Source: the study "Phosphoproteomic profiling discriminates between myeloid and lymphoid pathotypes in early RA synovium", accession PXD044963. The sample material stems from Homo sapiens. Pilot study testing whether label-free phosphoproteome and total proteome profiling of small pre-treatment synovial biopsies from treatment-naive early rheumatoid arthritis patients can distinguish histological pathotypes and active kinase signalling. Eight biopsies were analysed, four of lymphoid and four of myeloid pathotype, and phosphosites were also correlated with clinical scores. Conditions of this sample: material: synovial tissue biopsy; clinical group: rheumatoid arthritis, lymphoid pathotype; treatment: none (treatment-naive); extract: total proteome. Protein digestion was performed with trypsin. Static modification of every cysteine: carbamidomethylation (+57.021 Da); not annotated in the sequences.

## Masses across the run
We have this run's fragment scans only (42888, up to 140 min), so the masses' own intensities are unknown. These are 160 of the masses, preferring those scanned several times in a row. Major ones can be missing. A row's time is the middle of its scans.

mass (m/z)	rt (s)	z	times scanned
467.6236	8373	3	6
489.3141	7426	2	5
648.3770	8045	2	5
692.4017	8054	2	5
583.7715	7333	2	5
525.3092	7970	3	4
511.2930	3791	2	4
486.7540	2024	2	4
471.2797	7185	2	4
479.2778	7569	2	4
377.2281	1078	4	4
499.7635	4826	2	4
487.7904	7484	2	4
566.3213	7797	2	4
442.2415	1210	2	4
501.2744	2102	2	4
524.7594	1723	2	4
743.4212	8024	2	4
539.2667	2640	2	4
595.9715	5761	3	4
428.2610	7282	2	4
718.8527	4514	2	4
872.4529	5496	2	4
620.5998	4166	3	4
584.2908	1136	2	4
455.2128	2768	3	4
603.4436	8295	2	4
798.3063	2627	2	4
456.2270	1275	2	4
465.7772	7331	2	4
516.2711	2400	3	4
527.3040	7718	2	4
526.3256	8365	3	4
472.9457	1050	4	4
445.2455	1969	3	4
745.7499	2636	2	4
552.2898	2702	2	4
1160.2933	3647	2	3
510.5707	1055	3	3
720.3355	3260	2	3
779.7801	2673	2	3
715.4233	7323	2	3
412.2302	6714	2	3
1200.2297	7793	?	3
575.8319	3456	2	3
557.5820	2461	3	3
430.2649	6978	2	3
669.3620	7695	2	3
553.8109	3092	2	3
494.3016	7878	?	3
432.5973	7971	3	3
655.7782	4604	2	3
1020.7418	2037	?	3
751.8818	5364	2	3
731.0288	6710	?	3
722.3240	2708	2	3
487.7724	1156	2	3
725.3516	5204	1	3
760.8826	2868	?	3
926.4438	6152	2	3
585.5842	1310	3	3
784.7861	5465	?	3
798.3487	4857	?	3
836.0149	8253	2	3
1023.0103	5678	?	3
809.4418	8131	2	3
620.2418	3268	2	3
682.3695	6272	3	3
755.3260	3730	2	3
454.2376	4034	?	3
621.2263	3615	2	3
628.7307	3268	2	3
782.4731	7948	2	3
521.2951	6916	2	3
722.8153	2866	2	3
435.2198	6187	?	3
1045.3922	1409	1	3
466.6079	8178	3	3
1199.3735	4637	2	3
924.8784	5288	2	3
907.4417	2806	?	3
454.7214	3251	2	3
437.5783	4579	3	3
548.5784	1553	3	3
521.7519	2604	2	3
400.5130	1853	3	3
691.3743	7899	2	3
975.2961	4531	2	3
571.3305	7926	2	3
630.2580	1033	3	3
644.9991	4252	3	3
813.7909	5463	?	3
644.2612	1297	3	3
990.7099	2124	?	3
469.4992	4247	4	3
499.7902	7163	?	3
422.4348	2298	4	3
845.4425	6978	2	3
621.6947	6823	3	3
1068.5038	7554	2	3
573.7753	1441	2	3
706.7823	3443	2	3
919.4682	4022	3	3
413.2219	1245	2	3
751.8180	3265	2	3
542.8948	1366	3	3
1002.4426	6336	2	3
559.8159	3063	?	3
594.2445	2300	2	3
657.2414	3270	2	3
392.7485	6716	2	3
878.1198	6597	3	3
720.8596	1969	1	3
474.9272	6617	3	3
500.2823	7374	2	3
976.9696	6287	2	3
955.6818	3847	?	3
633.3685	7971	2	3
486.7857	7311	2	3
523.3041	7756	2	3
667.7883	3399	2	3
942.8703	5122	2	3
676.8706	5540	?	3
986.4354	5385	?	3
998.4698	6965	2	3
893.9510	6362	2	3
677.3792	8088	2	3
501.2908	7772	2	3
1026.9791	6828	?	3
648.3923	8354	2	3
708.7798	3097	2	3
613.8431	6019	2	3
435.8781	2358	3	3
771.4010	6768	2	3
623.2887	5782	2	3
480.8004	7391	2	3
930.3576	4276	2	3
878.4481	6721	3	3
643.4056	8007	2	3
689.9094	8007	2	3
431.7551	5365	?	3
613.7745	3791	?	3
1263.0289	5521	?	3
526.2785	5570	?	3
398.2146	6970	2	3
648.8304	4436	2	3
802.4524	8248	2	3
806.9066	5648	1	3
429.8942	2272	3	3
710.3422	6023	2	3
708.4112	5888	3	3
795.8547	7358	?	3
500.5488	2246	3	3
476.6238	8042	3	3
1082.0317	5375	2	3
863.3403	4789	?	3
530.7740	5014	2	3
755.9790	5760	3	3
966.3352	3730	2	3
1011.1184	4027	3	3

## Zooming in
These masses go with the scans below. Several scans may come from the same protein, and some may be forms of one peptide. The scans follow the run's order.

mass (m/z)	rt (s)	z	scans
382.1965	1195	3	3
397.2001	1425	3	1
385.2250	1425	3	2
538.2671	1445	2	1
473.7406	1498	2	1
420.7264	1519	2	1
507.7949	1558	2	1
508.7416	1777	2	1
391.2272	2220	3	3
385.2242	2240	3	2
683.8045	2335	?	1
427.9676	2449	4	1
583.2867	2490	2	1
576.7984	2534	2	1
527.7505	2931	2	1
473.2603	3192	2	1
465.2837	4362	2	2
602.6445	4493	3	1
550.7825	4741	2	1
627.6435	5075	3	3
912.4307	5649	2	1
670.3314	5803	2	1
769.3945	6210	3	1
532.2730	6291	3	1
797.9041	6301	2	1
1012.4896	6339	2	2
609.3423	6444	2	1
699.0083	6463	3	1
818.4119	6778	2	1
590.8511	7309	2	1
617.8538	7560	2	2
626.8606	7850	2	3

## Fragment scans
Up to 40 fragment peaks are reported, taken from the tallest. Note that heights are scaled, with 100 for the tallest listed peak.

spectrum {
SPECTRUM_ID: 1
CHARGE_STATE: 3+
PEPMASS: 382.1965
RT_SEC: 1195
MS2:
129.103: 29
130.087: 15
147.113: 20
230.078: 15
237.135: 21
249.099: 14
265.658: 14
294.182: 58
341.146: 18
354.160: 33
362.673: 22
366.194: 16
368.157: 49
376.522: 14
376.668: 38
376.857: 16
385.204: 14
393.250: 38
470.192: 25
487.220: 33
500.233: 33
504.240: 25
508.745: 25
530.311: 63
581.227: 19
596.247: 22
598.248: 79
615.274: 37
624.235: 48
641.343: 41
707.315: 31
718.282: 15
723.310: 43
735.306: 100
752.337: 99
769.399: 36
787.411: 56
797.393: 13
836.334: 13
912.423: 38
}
Fragment ions:
| m/z | ion |
|---|---|
| 735.306 | b6-NH3 |
| 752.337 | b6 |
| 598.248 | b5-NH3 |
| 530.311 | y4 |
| 294.182 | y2 |
| 787.411 | y6 |
| 368.157 | b6-NH3++ |
| 641.343 | y5-NH3 |
| 393.250 | y3 |
| 376.668 | b6++ |
| 615.274 | b5 |
| 769.399 | y6-H2O |
| 500.233 | y8-NH3++ |
| 487.220 | b4 |
| 129.103 | y1-H2O |
| 508.745 | y8++ |
| 470.192 | b4-NH3 |
| 237.135 | internal HV |
| 147.113 | y1 |
| 341.146 | b3-NH3 |
| 376.857 | prec-NH3+++ isotope |
| 130.087 | y1-NH3 |
| 230.078 | internal DN |
| 385.204 | y6-H2O++ |
| 265.658 | y4++ |
| 376.522 | prec-NH3+++ |
Peptide: KDNEQHVFK, probability 99%

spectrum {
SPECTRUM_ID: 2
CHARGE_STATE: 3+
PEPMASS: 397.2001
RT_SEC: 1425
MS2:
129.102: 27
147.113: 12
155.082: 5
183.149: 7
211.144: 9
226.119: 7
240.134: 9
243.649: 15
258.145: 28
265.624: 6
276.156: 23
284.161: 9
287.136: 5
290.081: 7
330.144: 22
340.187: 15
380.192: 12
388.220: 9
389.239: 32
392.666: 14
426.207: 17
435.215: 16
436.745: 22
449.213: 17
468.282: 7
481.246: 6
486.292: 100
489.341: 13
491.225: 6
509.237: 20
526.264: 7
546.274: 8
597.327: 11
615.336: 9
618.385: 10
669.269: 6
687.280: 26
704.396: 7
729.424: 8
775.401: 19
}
Fragment ions:
| m/z | ion |
|---|---|
| 486.292 | y4 |
| 389.239 | y3 |
| 258.145 | y2-H2O |
| 129.102 | y1-H2O |
| 687.280 | b5-NH3 |
| 276.156 | y2 |
| 449.213 | b7-NH3++ |
| 340.187 | internal EPL |
| 243.649 | y4++ |
| 392.666 | b6-NH3++ |
| 147.113 | y1 |
| 597.327 | y5-H2O |
| 615.336 | y5 |
| 211.144 | internal PL |
| 468.282 | y4-H2O |
| 183.149 | internal PL-CO |
| 290.081 | internal CE |
| 287.136 | b2 |
Peptide: (+43.01)-KDKCEPLEK, probability 90%

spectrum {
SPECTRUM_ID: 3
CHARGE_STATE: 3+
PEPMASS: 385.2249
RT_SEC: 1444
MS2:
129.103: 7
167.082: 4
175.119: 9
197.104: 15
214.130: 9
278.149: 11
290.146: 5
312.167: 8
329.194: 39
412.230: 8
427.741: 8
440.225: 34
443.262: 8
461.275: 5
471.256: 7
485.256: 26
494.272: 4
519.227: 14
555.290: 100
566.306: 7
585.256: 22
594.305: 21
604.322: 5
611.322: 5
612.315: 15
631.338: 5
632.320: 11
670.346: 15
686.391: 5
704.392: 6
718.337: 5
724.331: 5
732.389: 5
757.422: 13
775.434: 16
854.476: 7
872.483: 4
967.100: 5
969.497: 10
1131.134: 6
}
Fragment ions: no assignments
Peptide: no reliable match

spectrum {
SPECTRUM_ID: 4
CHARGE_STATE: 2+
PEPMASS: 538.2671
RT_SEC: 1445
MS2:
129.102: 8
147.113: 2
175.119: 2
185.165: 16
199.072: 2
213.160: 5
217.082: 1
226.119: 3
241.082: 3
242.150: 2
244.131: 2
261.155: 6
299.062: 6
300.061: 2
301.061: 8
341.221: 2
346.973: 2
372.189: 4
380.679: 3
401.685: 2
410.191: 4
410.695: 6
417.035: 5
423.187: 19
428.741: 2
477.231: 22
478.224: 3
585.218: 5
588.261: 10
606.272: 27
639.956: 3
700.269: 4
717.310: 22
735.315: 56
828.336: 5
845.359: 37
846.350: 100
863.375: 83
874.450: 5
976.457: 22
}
Fragment ions:
| m/z | ion |
|---|---|
| 846.350 | y7-NH3 |
| 863.375 | y7 |
| 735.315 | y6 |
| 845.359 | y7-H2O |
| 606.272 | y5 |
| 477.231 | y4 |
| 717.310 | y6-H2O |
| 976.457 | y8 |
| 423.187 | y7-H2O++ |
| 185.165 | a2 |
| 588.261 | y5-H2O |
| 129.102 | y1-H2O |
| 261.155 | y2 |
| 213.160 | b2 |
| 372.189 | y3-H2O |
| 244.131 | y2-NH3 |
| 147.113 | y1 |
| 199.072 | internal ES-H2O |
| 341.221 | b3 |
| 242.150 | internal LQ |
| 217.082 | internal ES |
Peptide: VLQEESQ(+0.98)NK, probability 95%

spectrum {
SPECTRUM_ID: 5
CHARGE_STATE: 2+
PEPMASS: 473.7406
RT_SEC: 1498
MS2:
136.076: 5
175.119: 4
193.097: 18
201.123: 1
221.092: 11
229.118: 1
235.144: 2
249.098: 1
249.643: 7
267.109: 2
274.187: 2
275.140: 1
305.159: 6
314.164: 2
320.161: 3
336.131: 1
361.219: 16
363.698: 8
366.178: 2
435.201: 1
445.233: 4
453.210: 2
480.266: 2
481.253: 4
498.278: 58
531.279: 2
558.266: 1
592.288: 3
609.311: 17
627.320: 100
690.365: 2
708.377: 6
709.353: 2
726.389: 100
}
Fragment ions:
| m/z | ion |
|---|---|
| 726.389 | y6 |
| 627.320 | y5 |
| 498.278 | y4 |
| 193.097 | a2 |
| 609.311 | y5-H2O |
| 361.219 | y3 |
| 221.092 | b2 |
| 363.698 | y6++ |
| 249.643 | y4++ |
| 708.377 | y6-H2O |
| 305.159 | y5-H2O++ |
| 136.076 | Imm-Y |
| 481.253 | y4-NH3 |
| 175.119 | y1 |
| 445.233 | y7++ |
| 320.161 | b3 |
| 453.210 | internal VEHS |
| 480.266 | y4-H2O |
| 314.164 | y5++ |
| 366.178 | internal VEH |
| 274.187 | y2 |
| 267.109 | internal EH |
| 201.123 | internal VE-CO |
| 229.118 | internal VE |
| 249.098 | internal EH-H2O |
Peptide: GYVEHSVR, probability 99%

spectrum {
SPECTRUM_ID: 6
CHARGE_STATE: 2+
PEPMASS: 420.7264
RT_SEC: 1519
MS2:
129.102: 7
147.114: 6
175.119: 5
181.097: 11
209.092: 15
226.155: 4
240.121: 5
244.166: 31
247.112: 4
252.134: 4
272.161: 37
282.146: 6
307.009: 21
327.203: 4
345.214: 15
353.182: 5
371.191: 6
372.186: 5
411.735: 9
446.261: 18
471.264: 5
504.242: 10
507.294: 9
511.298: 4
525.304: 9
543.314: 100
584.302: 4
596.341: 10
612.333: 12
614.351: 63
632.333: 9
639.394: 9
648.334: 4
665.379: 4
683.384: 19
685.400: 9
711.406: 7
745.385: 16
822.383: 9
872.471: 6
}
Fragment ions:
| m/z | ion |
|---|---|
| 543.314 | y5 |
| 614.351 | y6 |
| 272.161 | y5++ |
| 244.166 | y2 |
| 446.261 | y4 |
| 345.214 | y3 |
| 209.092 | b2-H2O |
| 596.341 | y6-H2O |
| 525.304 | y5-H2O |
| 129.102 | y1-H2O |
| 711.406 | y7 |
| 371.191 | internal APTT |
| 147.114 | y1 |
| 327.203 | y3-H2O |
| 226.155 | y2-H2O |
Peptide: EPAPTTPK, probability 99%

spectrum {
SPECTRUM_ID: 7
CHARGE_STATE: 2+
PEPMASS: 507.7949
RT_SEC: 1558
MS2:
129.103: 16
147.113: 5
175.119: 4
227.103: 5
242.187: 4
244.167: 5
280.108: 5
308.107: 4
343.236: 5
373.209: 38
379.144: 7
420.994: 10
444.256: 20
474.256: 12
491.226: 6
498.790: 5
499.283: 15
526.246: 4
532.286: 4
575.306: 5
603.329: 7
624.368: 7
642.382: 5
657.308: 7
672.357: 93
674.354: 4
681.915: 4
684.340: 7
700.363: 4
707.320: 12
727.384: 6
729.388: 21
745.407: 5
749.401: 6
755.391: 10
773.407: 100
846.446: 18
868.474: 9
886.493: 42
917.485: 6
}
Fragment ions:
| m/z | ion |
|---|---|
| 773.407 | y7 |
| 672.357 | y6 |
| 886.493 | y8 |
| 373.209 | y3 |
| 129.103 | y1-H2O |
| 499.283 | prec-NH3++ |
| 474.256 | y4 |
| 755.391 | y7-H2O |
| 868.474 | b8 |
| 624.368 | b6-H2O |
| 575.306 | y5 |
| 227.103 | internal PE |
| 343.236 | b3 |
| 147.113 | y1 |
| 642.382 | b6 |
| 498.790 | prec-H2O++ |
| 242.187 | b2 |
Peptide: KLTPTTPEK, probability 99%

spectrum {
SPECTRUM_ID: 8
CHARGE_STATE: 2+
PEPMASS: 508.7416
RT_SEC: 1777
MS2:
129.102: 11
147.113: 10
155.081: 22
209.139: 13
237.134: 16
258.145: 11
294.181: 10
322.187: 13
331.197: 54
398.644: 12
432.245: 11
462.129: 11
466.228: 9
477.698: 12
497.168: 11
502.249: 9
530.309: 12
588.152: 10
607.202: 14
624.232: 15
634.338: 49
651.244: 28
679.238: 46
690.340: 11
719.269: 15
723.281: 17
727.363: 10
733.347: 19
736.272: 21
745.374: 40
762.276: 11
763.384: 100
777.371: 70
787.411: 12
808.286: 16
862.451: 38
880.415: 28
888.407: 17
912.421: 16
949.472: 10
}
Against scan 1, the neutral mass is about 128.10 Da lighter. Shared peaks include scan 1's y1, y2, y4 and y6. Moved by the same mass: scan 1's b6 to 624.232 (b5 here).
Fragment ions:
| m/z | ion |
|---|---|
| 624.232 | b5 |
| 530.309 | y4 |
| 787.411 | y6 |
| 129.102 | y1-H2O |
| 294.181 | y2 |
| 147.113 | y1 |
Peptide: DNEQHVFK, probability 90%

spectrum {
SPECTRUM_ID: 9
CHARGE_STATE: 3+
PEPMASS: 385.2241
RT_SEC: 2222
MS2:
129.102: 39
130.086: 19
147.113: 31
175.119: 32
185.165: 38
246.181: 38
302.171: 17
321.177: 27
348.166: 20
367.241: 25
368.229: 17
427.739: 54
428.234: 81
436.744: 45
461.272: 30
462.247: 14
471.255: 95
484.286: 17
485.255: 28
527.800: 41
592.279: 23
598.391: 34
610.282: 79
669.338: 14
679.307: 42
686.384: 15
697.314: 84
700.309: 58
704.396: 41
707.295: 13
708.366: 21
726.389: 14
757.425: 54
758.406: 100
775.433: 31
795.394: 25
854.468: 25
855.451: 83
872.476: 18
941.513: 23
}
Fragment ions:
| m/z | ion |
|---|---|
| 758.406 | y7-NH3 |
| 471.255 | y9++ |
| 855.451 | y8-NH3 |
| 428.234 | y8-NH3++ |
| 757.425 | y7-H2O |
| 427.739 | y8-H2O++ |
| 436.744 | y8++ |
| 527.800 | y10++ |
| 704.396 | y6 |
| 129.102 | y1-H2O |
| 185.165 | a2 |
| 246.181 | y2 |
| 775.433 | y7 |
| 147.113 | y1 |
| 461.272 | y4 |
| 854.468 | y8-H2O |
| 941.513 | y9 |
| 130.086 | y1-NH3 |
| 872.476 | y8 |
| 686.384 | y6-H2O |
| 462.247 | y9-H2O++ |
Peptide: VLS(-18.01)PADKTNVK, probability 70%; or VLSPAD(-18.01)KTNVK, probability 15%

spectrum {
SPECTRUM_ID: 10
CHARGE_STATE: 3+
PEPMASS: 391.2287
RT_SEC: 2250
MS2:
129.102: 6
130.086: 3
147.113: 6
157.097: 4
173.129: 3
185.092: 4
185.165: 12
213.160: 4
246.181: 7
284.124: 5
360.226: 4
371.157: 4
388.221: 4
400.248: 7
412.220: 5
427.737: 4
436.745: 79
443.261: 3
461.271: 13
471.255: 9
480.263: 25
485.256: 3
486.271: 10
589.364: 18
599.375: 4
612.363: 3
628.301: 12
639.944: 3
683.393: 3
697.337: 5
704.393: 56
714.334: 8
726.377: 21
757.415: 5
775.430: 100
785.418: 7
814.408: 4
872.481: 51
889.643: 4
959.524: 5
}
Fragment ions:
| m/z | ion |
|---|---|
| 775.430 | y7 |
| 436.745 | y8++ |
| 704.393 | y6 |
| 872.481 | y8 |
| 480.263 | y9++ |
| 589.364 | y5 |
| 461.271 | y4 |
| 185.165 | a2 |
| 471.255 | y9-H2O++ |
| 246.181 | y2 |
| 129.102 | y1-H2O |
| 147.113 | y1 |
| 757.415 | y7-H2O |
| 959.524 | y9 |
| 412.220 | internal PADK |
| 284.124 | internal PAD |
| 157.097 | internal SP-CO |
| 213.160 | b2 |
| 427.737 | y8-H2O++ |
| 185.092 | internal SP |
| 388.221 | y7++ |
| 360.226 | y3 |
| 371.157 | internal SPAD |
| 130.086 | y1-NH3 |
| 443.261 | y4-H2O |
Peptide: VLSPADKTNVK, probability 99%

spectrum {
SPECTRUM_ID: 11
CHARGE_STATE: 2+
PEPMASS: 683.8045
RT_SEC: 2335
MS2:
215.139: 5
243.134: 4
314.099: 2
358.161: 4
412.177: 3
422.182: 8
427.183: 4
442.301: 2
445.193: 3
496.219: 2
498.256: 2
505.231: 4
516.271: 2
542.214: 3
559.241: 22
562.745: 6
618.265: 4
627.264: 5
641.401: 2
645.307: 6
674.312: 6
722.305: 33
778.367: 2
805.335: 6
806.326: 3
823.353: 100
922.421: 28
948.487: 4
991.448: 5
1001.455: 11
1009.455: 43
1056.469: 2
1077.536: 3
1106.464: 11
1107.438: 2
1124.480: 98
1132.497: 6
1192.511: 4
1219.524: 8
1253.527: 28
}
Fragment ions:
| m/z | ion |
|---|---|
| 823.353 | y6 |
| 1124.480 | y9 |
| 1009.455 | y8 |
| 722.305 | y5 |
| 1253.527 | y10 |
| 922.421 | y7 |
| 559.241 | y4 |
| 1106.464 | y9-H2O |
| 422.182 | y3 |
| 562.745 | y9++ |
| 645.307 | b6 |
| 805.335 | y6-H2O |
| 215.139 | a2 |
| 627.264 | y10++ |
| 991.448 | y8-H2O |
| 243.134 | b2 |
| 427.183 | b4-H2O |
| 505.231 | y8++ |
| 618.265 | y10-H2O++ |
| 358.161 | b3 |
| 445.193 | b4 |
| 412.177 | y6++ |
| 806.326 | y6-NH3 |
| 542.214 | y4-NH3 |
| 496.219 | y8-H2O++ |
Peptide: LEDSVTYHCSR, probability 99%

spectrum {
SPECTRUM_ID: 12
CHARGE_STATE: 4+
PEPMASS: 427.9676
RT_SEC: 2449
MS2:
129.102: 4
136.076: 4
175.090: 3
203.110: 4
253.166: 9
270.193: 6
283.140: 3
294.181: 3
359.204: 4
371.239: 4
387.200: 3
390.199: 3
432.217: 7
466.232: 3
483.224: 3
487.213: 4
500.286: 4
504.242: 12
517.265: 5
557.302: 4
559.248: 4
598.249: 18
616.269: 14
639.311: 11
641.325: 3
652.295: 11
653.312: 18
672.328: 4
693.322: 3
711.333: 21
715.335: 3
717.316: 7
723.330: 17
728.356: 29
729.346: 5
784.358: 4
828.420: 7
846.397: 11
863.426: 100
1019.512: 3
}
Fragment ions:
| m/z | ion |
|---|---|
| 863.426 | y7-H2O |
| 711.333 | b7-H2O |
| 504.242 | y4 |
| 253.166 | b2-NH3 |
| 828.420 | b8 |
| 432.217 | y7-H2O++ |
| 270.193 | b2 |
| 729.346 | b7 |
| 500.286 | b4 |
| 136.076 | Imm-Y |
| 129.102 | y1-H2O |
| 672.328 | b6 |
| 557.302 | b5 |
| 487.213 | y4-NH3 |
| 371.239 | b3 |
| 390.199 | y3 |
| 1019.512 | y9-H2O |
| 387.200 | internal RTE |
Peptide: LRTEGDGVYTLNNEK, probability 99%

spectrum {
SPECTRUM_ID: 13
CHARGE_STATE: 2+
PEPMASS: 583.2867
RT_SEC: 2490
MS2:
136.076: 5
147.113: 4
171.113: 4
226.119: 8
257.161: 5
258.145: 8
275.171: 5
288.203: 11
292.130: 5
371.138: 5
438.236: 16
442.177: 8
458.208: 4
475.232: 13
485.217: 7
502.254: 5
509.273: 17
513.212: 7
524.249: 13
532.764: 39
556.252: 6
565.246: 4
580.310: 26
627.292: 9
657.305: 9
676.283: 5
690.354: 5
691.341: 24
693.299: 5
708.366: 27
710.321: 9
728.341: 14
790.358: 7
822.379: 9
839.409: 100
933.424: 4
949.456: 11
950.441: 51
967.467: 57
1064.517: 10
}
Fragment ions:
| m/z | ion |
|---|---|
| 839.409 | y7 |
| 967.467 | y8 |
| 950.441 | y8-NH3 |
| 532.764 | y9++ |
| 708.366 | y6 |
| 580.310 | y5 |
| 691.341 | y6-NH3 |
| 509.273 | y4 |
| 438.236 | y3 |
| 728.341 | b7 |
| 524.249 | y9-NH3++ |
| 1064.517 | y9 |
| 627.292 | internal PQMQAA |
| 822.379 | y7-NH3 |
| 657.305 | b6 |
| 226.119 | internal PQ |
| 258.145 | y2-NH3 |
| 485.217 | internal PQMQ |
| 556.252 | internal PQMQA |
| 275.171 | y2 |
| 136.076 | Imm-Y |
| 292.130 | internal YQ |
| 257.161 | y2-H2O |
| 458.208 | b4 |
| 171.113 | a2 |
| 147.113 | y1 |
Peptide: TPQMQAAYQK, probability 99%

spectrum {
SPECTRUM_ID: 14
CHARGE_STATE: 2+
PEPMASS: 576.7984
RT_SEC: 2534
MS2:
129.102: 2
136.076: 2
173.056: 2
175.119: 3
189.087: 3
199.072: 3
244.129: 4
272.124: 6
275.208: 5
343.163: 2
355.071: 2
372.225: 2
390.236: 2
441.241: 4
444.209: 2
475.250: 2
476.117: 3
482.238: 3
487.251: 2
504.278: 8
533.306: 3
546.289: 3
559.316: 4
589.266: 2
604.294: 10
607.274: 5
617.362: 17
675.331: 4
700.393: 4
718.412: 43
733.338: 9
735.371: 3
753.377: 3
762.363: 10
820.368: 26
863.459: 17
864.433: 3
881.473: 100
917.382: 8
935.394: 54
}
Fragment ions:
| m/z | ion |
|---|---|
| 881.473 | y7 |
| 718.412 | y6 |
| 617.362 | y5 |
| 863.459 | y7-H2O |
| 504.278 | y4 |
| 272.124 | b3 |
| 275.208 | y2 |
| 441.241 | y7++ |
| 244.129 | a3 |
| 700.393 | y6-H2O |
| 390.236 | y3 |
| 136.076 | Imm-Y |
| 372.225 | y3-H2O |
| 487.251 | y4-NH3 |
| 444.209 | internal TLND |
| 129.102 | y1-H2O |
| 173.056 | b2 |
| 343.163 | internal LND |
Peptide: DGVYTLNDKK, probability 99%

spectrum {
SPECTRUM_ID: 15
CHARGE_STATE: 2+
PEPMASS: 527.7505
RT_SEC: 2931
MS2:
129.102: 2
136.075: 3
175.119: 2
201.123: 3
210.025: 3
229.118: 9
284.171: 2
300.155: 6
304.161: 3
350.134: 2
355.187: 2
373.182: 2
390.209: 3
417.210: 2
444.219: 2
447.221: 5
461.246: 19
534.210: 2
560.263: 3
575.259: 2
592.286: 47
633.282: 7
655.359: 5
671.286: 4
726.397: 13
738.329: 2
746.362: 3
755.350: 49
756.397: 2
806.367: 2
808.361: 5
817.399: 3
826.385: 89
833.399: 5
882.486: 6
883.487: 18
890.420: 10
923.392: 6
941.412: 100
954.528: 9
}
Fragment ions:
| m/z | ion |
|---|---|
| 941.412 | y8 |
| 826.385 | y7 |
| 755.350 | y6 |
| 592.286 | y5 |
| 461.246 | y4 |
| 229.118 | b2 |
| 300.155 | b3 |
| 201.123 | a2 |
| 390.209 | y3 |
| 136.075 | Imm-Y |
| 575.259 | y5-NH3 |
| 350.134 | internal DAY |
| 738.329 | y6-NH3 |
| 175.119 | y1 |
| 444.219 | y4-NH3 |
| 373.182 | y3-NH3 |
Peptide: IDAYMAQSR, probability 99%

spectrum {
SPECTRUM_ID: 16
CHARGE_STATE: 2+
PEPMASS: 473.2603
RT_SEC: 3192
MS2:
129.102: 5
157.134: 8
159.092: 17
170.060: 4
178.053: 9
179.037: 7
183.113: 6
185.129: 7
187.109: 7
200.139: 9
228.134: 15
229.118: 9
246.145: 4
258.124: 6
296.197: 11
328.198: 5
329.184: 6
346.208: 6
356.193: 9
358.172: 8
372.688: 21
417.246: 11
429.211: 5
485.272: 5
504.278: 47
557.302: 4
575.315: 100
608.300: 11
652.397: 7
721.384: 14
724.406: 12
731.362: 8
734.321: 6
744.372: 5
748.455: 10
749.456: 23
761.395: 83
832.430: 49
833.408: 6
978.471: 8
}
Fragment ions:
| m/z | ion |
|---|---|
| 575.315 | y6 |
| 761.395 | y7 |
| 832.430 | y8 |
| 504.278 | y5 |
| 372.688 | y7-NH3++ |
| 159.092 | Imm-W |
| 417.246 | y4 |
| 200.139 | y2-H2O |
| 157.134 | a2 |
| 358.172 | internal ASAQ |
| 185.129 | b2 |
| 329.184 | y3-NH3 |
| 258.124 | internal AW |
| 346.208 | y3 |
| 129.102 | y1-H2O |
| 744.372 | y7-NH3 |
| 328.198 | y3-H2O |
| 557.302 | y6-H2O |
Peptide: LAWASAQAK, probability 99%

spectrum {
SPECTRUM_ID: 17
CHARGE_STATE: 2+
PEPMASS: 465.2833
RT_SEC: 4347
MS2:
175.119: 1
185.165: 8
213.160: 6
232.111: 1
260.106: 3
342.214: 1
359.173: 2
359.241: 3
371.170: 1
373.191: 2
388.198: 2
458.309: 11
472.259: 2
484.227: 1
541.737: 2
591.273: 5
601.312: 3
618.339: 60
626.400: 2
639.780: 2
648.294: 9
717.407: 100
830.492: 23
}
Fragment ions:
| m/z | ion |
|---|---|
| 717.407 | y6 |
| 618.339 | y5 |
| 830.492 | y7 |
| 458.309 | y4 |
| 185.165 | a2 |
| 213.160 | b2 |
| 359.241 | y3 |
| 260.106 | internal VC |
| 601.312 | y5-NH3 |
| 373.191 | internal LVC |
| 359.173 | internal VCV |
| 472.259 | b4 |
| 175.119 | y1 |
| 342.214 | y3-NH3 |
| 232.111 | internal VC-CO |
Peptide: VLVCVLAR, probability 99%

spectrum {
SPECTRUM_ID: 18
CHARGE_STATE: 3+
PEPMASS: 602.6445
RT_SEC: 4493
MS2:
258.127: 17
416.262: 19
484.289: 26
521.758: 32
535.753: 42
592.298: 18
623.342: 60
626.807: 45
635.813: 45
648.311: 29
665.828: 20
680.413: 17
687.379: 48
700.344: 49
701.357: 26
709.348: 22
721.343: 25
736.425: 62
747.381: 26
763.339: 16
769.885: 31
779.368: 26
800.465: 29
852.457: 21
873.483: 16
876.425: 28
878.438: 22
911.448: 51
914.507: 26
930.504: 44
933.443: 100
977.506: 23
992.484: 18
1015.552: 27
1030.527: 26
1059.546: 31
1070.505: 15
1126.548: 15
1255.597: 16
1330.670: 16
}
Fragment ions:
| m/z | ion |
|---|---|
| 933.443 | b10 |
| 736.425 | y6 |
| 623.342 | y5 |
| 700.344 | b14-H2O++ |
| 635.813 | b13++ |
| 626.807 | b13-H2O++ |
| 930.504 | y8 |
| 535.753 | b11++ |
| 769.885 | y14++ |
| 1059.546 | y9 |
| 648.311 | b7 |
| 876.425 | b9 |
| 701.357 | y13++ |
| 747.381 | b8 |
| 709.348 | b14++ |
| 592.298 | b12++ |
| 873.483 | y7 |
| 1330.670 | y12 |
| 1070.505 | b11 |
Peptide: LGPHAGDVEGHLSFLEK, probability 99%

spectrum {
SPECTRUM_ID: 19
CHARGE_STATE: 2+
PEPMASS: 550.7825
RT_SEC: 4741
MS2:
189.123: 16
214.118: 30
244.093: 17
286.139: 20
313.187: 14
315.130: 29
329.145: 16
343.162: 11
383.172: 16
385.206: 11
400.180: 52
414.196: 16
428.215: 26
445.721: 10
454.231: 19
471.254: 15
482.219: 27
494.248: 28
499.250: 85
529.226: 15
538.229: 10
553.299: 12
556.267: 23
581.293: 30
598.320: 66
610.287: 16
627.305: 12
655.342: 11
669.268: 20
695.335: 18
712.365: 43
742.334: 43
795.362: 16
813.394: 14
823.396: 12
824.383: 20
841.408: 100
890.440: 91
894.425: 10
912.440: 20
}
Fragment ions:
| m/z | ion |
|---|---|
| 841.408 | b9 |
| 499.250 | b5 |
| 598.320 | b6 |
| 400.180 | internal NVDA |
| 712.365 | b8 |
| 581.293 | b6-NH3 |
| 214.118 | b2 |
| 315.130 | internal GGEA |
| 482.219 | b5-NH3 |
| 428.215 | b4 |
| 824.383 | b9-NH3 |
| 912.440 | b10 |
| 286.139 | internal VDA |
| 695.335 | b8-NH3 |
| 244.093 | internal GGE |
| 329.145 | internal NVD |
| 189.123 | y2 |
| 471.254 | a5 |
| 313.187 | b3 |
| 823.396 | b9-H2O |
| 385.206 | internal VDAV |
| 343.162 | internal DAVG |
| 655.342 | b7 |
| 894.425 | b10-H2O |
Peptide: VNVDAVGGEALG, probability 99%

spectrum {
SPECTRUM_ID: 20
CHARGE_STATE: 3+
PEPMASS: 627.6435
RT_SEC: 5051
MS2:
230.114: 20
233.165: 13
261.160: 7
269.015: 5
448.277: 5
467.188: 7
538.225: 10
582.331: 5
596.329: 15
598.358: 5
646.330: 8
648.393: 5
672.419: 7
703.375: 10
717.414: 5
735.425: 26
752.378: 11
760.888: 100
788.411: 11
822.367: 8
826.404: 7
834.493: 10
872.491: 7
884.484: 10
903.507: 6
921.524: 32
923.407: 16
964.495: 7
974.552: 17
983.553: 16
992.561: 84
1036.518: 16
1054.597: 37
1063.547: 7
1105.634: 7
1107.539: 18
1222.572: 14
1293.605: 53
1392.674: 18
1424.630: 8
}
Fragment ions:
| m/z | ion |
|---|---|
| 760.888 | b15++ |
| 1054.597 | b11 |
| 230.114 | y2 |
| 983.553 | b10 |
| 596.329 | b12++ |
| 752.378 | b15-NH3++ |
| 884.484 | b9 |
| 703.375 | b14++ |
| 467.188 | internal HVDD |
| 826.404 | b16++ |
| 598.358 | b6 |
Peptide: KVADALTNAVAHVDDMPN, probability 90%

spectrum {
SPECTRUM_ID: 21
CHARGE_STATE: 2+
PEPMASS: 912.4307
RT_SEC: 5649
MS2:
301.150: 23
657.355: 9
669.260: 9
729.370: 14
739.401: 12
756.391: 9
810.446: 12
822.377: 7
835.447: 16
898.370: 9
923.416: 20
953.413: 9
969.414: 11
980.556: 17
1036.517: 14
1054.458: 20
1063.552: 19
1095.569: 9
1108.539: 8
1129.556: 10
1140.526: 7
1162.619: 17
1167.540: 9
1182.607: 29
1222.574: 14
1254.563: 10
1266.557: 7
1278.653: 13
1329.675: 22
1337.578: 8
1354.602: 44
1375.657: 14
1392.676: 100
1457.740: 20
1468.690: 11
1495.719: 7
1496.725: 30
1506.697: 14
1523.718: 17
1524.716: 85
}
Fragment ions:
| m/z | ion |
|---|---|
| 1392.676 | b14 |
| 1354.602 | y13 |
| 301.150 | y3 |
| 1063.552 | b11 |
| 1162.619 | b12 |
| 1523.718 | b15 |
| 1506.697 | b15-NH3 |
| 1375.657 | b14-NH3 |
| 969.414 | y9 |
| 756.391 | b8 |
| 898.370 | y8 |
| 1337.578 | y13-NH3 |
| 1495.719 | a15 |
Peptide: VADALTNAVAHVDDMPNA, probability 90%

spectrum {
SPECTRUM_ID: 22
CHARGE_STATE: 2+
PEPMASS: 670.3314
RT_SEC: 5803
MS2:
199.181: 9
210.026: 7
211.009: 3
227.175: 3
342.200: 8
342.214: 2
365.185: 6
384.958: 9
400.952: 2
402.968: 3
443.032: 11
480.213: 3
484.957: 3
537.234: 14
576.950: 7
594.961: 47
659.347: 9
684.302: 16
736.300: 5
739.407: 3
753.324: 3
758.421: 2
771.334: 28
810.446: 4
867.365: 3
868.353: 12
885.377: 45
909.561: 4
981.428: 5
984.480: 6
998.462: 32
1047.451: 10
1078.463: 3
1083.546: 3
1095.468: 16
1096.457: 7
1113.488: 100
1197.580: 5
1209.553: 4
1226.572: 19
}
Fragment ions:
| m/z | ion |
|---|---|
| 1113.488 | y10 |
| 885.377 | y8 |
| 998.462 | y9 |
| 771.334 | y7 |
| 1226.572 | y11 |
| 1095.468 | y10-H2O |
| 684.302 | y6 |
| 537.234 | y5 |
| 868.353 | y8-NH3 |
| 199.181 | a2 |
| 342.200 | b3 |
| 1096.457 | y10-NH3 |
| 365.185 | y3 |
| 981.428 | y9-NH3 |
| 1209.553 | y11-NH3 |
| 227.175 | b2 |
| 753.324 | y7-H2O |
| 480.213 | y4 |
| 867.365 | y8-H2O |
Peptide: LLDLNSFGDSMK, probability 99%

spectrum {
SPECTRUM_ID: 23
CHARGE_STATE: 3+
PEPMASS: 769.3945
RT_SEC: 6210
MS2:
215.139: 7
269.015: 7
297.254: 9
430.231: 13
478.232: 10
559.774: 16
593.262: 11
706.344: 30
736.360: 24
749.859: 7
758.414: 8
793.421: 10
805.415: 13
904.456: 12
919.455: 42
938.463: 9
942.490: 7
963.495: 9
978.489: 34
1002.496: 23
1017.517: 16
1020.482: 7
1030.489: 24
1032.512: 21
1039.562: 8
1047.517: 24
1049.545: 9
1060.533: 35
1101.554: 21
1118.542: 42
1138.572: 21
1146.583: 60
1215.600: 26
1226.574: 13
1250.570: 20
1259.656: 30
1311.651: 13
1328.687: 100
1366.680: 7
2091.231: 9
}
Fragment ions:
| m/z | ion |
|---|---|
| 1328.687 | y12 |
| 1146.583 | b11 |
| 919.455 | y8 |
| 978.489 | b9 |
| 1259.656 | b12 |
| 706.344 | y6 |
| 1047.517 | y9 |
| 1030.489 | y9-NH3 |
| 1032.512 | y19++ |
| 805.415 | y7 |
| 1311.651 | y12-NH3 |
| 593.262 | y5 |
| 478.232 | y4 |
| 215.139 | a2 |
Peptide: LEGELVAHEPAIQNVLDMAEK, probability 90%

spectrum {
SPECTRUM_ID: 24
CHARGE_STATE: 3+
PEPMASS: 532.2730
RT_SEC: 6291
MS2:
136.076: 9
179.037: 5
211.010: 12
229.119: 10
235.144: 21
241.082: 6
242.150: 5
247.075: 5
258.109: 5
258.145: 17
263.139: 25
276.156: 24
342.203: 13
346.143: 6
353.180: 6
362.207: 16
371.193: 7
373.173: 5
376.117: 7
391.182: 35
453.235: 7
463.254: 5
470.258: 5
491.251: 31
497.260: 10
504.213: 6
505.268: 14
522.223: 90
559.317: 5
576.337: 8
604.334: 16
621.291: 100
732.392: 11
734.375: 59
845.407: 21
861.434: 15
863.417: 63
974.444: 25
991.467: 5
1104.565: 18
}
Fragment ions:
| m/z | ion |
|---|---|
| 621.291 | y5 |
| 522.223 | y4 |
| 863.417 | y7 |
| 734.375 | y6 |
| 391.182 | y3 |
| 491.251 | b4 |
| 974.444 | y8-NH3 |
| 263.139 | b2 |
| 276.156 | y2 |
| 235.144 | a2 |
| 845.407 | y7-H2O |
| 1104.565 | y9 |
| 258.145 | y2-H2O |
| 362.207 | b3 |
| 604.334 | b5 |
| 861.434 | b7 |
| 505.268 | internal YVEL |
| 342.203 | internal VEL |
| 732.392 | b6 |
| 229.119 | internal VE |
| 136.076 | Imm-Y |
| 576.337 | a5 |
| 376.117 | internal MDE |
| 371.193 | internal ELQ |
| 504.213 | y4-H2O |
| 353.180 | internal ELQ-H2O |
| 346.143 | internal VMD |
| 470.258 | internal VELQ |
| 242.150 | internal LQ |
| 258.109 | internal QE |
| 247.075 | internal MD |
| 463.254 | a4 |
| 373.173 | y3-H2O |
Peptide: VYVELQELVMDEK, probability 99%

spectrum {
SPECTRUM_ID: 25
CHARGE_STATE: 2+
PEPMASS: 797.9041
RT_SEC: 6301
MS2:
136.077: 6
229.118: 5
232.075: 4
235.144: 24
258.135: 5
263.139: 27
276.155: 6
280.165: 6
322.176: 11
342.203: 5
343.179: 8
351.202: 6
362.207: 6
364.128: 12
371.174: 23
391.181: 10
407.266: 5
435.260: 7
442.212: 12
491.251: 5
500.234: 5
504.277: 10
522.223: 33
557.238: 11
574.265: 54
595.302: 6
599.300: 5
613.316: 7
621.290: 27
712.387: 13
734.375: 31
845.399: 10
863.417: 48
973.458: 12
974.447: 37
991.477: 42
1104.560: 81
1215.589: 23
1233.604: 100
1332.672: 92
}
The same neutral mass as scan 24, at another charge and at about the same time. Shared peaks include scan 24's b4, y2, y3, y4, y5, y6, y7 and y9.
Fragment ions:
| m/z | ion |
|---|---|
| 1233.604 | y10 |
| 1332.672 | y11 |
| 1104.560 | y9 |
| 863.417 | y7 |
| 991.477 | y8 |
| 974.447 | y8-NH3 |
| 522.223 | y4 |
| 734.375 | y6 |
| 621.290 | y5 |
| 263.139 | b2 |
| 235.144 | a2 |
| 1215.589 | y10-H2O |
| 973.458 | y8-H2O |
| 391.181 | y3 |
| 845.399 | y7-H2O |
| 362.207 | b3 |
| 136.077 | Imm-Y |
| 276.155 | y2 |
| 491.251 | b4 |
| 229.118 | internal VE |
| 500.234 | internal ELQE |
| 342.203 | internal VEL |
Peptide: VYVELQELVMDEK, probability 99%

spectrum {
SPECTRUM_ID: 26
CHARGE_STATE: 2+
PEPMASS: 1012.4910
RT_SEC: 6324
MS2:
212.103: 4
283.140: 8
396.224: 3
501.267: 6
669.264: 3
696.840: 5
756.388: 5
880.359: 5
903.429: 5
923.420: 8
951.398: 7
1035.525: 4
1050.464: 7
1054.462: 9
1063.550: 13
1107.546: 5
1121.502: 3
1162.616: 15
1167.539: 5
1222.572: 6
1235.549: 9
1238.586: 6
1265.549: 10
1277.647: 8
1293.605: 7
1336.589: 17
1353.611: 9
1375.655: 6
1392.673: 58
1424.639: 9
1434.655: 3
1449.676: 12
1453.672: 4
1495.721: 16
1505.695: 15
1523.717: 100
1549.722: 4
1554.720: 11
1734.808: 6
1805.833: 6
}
Compared with scan 21, this peptide measures about 200.12 Da heavier. The peaks in common include scan 21's b8, b11, b12, b14 and b15. Moved by the same mass: scan 21's y3 to 501.267 (y5 here), y13 to 1554.720 (y15 here).
Fragment ions:
| m/z | ion |
|---|---|
| 1523.717 | b15 |
| 1392.673 | b14 |
| 1495.721 | a15 |
| 1505.695 | b15-H2O |
| 1162.616 | b12 |
| 1063.550 | b11 |
| 1554.720 | y15 |
| 1277.647 | b13 |
| 283.140 | internal PNA |
| 1734.808 | b17 |
| 1805.833 | b18 |
| 501.267 | y5 |
| 1375.655 | b14-NH3 |
| 756.388 | b8 |
| 696.840 | b14++ |
| 903.429 | b18++ |
| 1453.672 | y14 |
| 212.103 | internal PN |
| 396.224 | internal PNAL |
Peptide: VADALTNAVAHVDDMPNALS, probability 99%

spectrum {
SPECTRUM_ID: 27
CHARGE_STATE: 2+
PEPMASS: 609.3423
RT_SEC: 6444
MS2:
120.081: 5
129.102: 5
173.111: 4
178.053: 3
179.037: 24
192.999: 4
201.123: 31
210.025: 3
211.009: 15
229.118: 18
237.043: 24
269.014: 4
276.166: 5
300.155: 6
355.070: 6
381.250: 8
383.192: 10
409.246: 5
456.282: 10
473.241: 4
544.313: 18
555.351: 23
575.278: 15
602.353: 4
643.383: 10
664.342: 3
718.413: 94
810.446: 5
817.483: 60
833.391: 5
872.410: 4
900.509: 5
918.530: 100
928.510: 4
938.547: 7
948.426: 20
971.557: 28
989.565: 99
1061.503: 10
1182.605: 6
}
Fragment ions:
| m/z | ion |
|---|---|
| 918.530 | y8 |
| 989.565 | y9 |
| 718.413 | y6 |
| 817.483 | y7 |
| 201.123 | a2 |
| 971.557 | y9-H2O |
| 555.351 | y5 |
| 229.118 | b2 |
| 383.192 | b4-H2O |
| 456.282 | y4 |
| 300.155 | b3 |
| 129.102 | y1-H2O |
| 409.246 | y7++ |
Peptide: DLATVYVD(-18.01)VLK, probability 85%

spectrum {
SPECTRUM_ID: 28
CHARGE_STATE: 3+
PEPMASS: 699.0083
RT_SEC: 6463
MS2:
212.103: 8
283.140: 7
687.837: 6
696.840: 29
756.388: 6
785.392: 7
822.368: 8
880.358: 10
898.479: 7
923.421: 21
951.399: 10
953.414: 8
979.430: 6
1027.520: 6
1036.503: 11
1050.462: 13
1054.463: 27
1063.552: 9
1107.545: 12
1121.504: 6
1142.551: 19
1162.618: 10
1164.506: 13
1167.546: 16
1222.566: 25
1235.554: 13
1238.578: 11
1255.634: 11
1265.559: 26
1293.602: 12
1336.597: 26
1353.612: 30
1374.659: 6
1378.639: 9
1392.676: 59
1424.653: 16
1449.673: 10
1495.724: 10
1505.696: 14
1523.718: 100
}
Compared with scan 26, this peptide measures about 71.04 Da heavier. Shared peaks include scan 26's b8, b11, b12, b14, b14++ and b15.
Fragment ions:
| m/z | ion |
|---|---|
| 1523.718 | b15 |
| 1392.676 | b14 |
| 696.840 | b14++ |
| 1505.696 | b15-H2O |
| 1162.618 | b12 |
| 1495.724 | a15 |
| 1063.552 | b11 |
| 212.103 | internal PN |
| 283.140 | internal PNA |
| 1374.659 | b14-H2O |
| 687.837 | b14-H2O++ |
| 756.388 | b8 |
Peptide: VADALTNAVAHVDDMPNALSA, probability 80%

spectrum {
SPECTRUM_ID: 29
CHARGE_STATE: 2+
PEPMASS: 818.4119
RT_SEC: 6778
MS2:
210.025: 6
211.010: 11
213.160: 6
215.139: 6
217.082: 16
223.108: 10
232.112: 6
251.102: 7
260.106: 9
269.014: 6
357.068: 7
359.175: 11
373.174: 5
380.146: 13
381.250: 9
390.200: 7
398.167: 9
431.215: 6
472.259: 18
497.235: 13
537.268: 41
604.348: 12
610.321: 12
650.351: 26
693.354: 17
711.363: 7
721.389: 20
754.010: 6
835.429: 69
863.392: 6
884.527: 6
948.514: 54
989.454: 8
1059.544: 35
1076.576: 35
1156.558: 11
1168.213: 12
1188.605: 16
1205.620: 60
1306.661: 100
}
Fragment ions:
| m/z | ion |
|---|---|
| 1306.661 | y11 |
| 835.429 | y7 |
| 1205.620 | y10 |
| 948.514 | y8 |
| 537.268 | y4 |
| 1076.576 | y9 |
| 1059.544 | y9-NH3 |
| 650.351 | y5 |
| 721.389 | y6 |
| 217.082 | b2 |
| 390.200 | y3 |
| 215.139 | internal LT |
| 431.215 | b4 |
| 373.174 | y3-NH3 |
Peptide: SELTQ(+0.98)QLNALFQDK, probability 98%

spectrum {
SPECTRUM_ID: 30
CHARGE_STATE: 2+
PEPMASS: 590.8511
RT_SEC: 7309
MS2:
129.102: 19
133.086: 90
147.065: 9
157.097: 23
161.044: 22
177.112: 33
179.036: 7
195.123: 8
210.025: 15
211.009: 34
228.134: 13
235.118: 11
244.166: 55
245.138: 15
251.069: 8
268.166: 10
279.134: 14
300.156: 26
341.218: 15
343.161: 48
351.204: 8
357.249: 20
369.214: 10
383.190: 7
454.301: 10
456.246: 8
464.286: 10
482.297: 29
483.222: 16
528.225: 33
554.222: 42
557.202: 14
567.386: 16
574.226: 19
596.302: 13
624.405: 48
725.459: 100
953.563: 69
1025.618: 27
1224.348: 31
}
Fragment ions:
| m/z | ion |
|---|---|
| 725.459 | y7 |
| 953.563 | y9 |
| 244.166 | y2 |
| 624.405 | y6 |
| 343.161 | b3 |
| 300.156 | internal ADL |
| 157.097 | b1 |
| 357.249 | y3 |
| 129.102 | a1 |
| 567.386 | y5 |
| 596.302 | b6-H2O |
| 228.134 | b2 |
| 268.166 | internal GPI |
| 369.214 | internal LTGP |
| 456.246 | b4 |
Peptide: (+43.01)-LADLTGPIIPK, probability 85%

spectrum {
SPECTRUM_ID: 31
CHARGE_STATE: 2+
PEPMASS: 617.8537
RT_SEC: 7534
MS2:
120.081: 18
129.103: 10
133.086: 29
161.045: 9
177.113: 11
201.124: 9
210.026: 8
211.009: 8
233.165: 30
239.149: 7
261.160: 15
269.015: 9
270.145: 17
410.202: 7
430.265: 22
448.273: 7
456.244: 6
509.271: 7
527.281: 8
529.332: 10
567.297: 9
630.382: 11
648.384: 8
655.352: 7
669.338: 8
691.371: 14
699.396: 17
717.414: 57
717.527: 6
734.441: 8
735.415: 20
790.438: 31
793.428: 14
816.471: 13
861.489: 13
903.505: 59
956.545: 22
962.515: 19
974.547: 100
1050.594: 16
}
Fragment ions: no assignments
Peptide: unidentified

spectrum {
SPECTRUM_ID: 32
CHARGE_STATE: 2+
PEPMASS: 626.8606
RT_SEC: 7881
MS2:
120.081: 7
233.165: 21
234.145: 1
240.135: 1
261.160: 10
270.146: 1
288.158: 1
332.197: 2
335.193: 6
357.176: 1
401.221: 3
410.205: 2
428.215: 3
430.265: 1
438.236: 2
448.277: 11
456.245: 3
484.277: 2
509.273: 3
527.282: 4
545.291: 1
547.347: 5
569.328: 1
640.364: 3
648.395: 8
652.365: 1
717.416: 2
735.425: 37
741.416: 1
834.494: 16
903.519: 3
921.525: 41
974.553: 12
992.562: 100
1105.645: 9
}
Fragment ions:
| m/z | ion |
|---|---|
| 992.562 | y10 |
| 921.525 | y9 |
| 735.425 | y7 |
| 233.165 | a2 |
| 834.494 | y8 |
| 974.553 | y10-H2O |
| 448.277 | y4 |
| 261.160 | b2 |
| 1105.645 | y11 |
| 648.395 | y6 |
| 120.081 | Imm-F |
| 335.193 | y3 |
| 547.347 | y5 |
| 903.519 | y9-H2O |
| 401.221 | b4-H2O |
| 717.416 | y7-H2O |
| 332.197 | b3 |
| 430.265 | y4-H2O |
| 270.146 | internal VST-H2O |
| 234.145 | y2 |
| 288.158 | internal VST |
Peptide: FLASVSTVLTSK, probability 99%

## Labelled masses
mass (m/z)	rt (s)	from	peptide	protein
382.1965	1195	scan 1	KDNEQHVFK	CFB
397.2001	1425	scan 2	(+43.01)-KDKCEPLEK	ORM2 (or a close relative)
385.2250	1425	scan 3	not assigned	-
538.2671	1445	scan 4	VLQEESQ(+0.98)NK	SPTA1
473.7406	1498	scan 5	GYVEHSVR	HP
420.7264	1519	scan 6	EPAPTTPK	PRG4
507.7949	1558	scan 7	KLTPTTPEK	PRG4
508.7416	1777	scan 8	DNEQHVFK	CFB
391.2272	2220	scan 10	VLSPADKTNVK	HBA1 (or a close relative)
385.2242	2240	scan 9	VLS(-18.01)PADKTNVK (site uncertain)	HBA1 (or a close relative)
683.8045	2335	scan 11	LEDSVTYHCSR	CFB
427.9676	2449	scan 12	LRTEGDGVYTLNNEK	HP
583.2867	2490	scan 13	TPQMQAAYQK	HBD (or a close relative)
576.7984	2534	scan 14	DGVYTLNDKK	HP (or a close relative)
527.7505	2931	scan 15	IDAYMAQSR	SLC4A1
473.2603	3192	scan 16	LAWASAQAK	F2
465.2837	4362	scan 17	VLVCVLAR	HBD (or a close relative)
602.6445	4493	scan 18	LGPHAGDVEGHLSFLEK	APOA4
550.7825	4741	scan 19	VNVDAVGGEALG	HBD (or a close relative)
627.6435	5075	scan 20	KVADALTNAVAHVDDMPN	HBA1 (or a close relative)
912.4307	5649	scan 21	VADALTNAVAHVDDMPNA	HBA1 (or a close relative)
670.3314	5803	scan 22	LLDLNSFGDSMK	SPTA1
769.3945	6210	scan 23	LEGELVAHEPAIQNVLDMAEK	SPTA1
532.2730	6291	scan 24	VYVELQELVMDEK	SLC4A1
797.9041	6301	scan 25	VYVELQELVMDEK	SLC4A1
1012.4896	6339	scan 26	VADALTNAVAHVDDMPNALS	HBA1 (or a close relative)
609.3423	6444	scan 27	DLATVYVD(-18.01)VLK	APOA1
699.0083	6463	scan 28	VADALTNAVAHVDDMPNALSA (uncertain)	HBA1 (or a close relative), if the peptide is right
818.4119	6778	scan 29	SELTQ(+0.98)QLNALFQDK	APOA4
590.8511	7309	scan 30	(+43.01)-LADLTGPIIPK	TMOD1
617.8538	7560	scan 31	not assigned	-
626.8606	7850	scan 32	FLASVSTVLTSK	HBA1 (or a close relative)

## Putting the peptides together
- Scans 1, 8 and 11: 3 peptides of Complement factor B (CFB, P00751). These scans cover residues 183-193 and 446-454 of its 764 residues.
- Scans 4, 22 and 23: 3 peptides of Spectrin alpha chain, erythrocytic 1 (SPTA1, P02549). These scans cover residues 945-956, 1758-1778 and 1889-1897 of its 2419 residues.
- Scans 5, 12 and 14: 3 peptides of Haptoglobin (HP, P00738). These scans cover residues 42-49, 63-72 and 117-131 of its 406 residues. 1 of the peptides could also come from a close relative.
- Scans 6 and 7: 2 peptides of Proteoglycan 4 (PRG4, Q92954). These scans cover residues 403-410 and 623-631 of its 1404 residues.
- Scans 9, 10, 20, 21, 26 and 32: 5 peptides of Hemoglobin subunit alpha (HBA1, P69905). These scans cover residues 2-12, 62-82 and 129-140 of its 142 residues. Scan 28 may belong here too.
- Scans 13, 17 and 19: 3 peptides of Hemoglobin subunit delta (HBD, P02042). These scans cover residues 19-30, 110-117 and 124-133 of its 147 residues.
- Scans 15, 24 and 25: 2 peptides of Band 3 anion transport protein (SLC4A1, P02730). These scans cover residues 57-69 and 296-304 of its 911 residues.
- Scans 18 and 29: 2 peptides of Apolipoprotein A-IV (APOA4, P06727). These scans cover residues 52-65 and 329-345 of its 396 residues.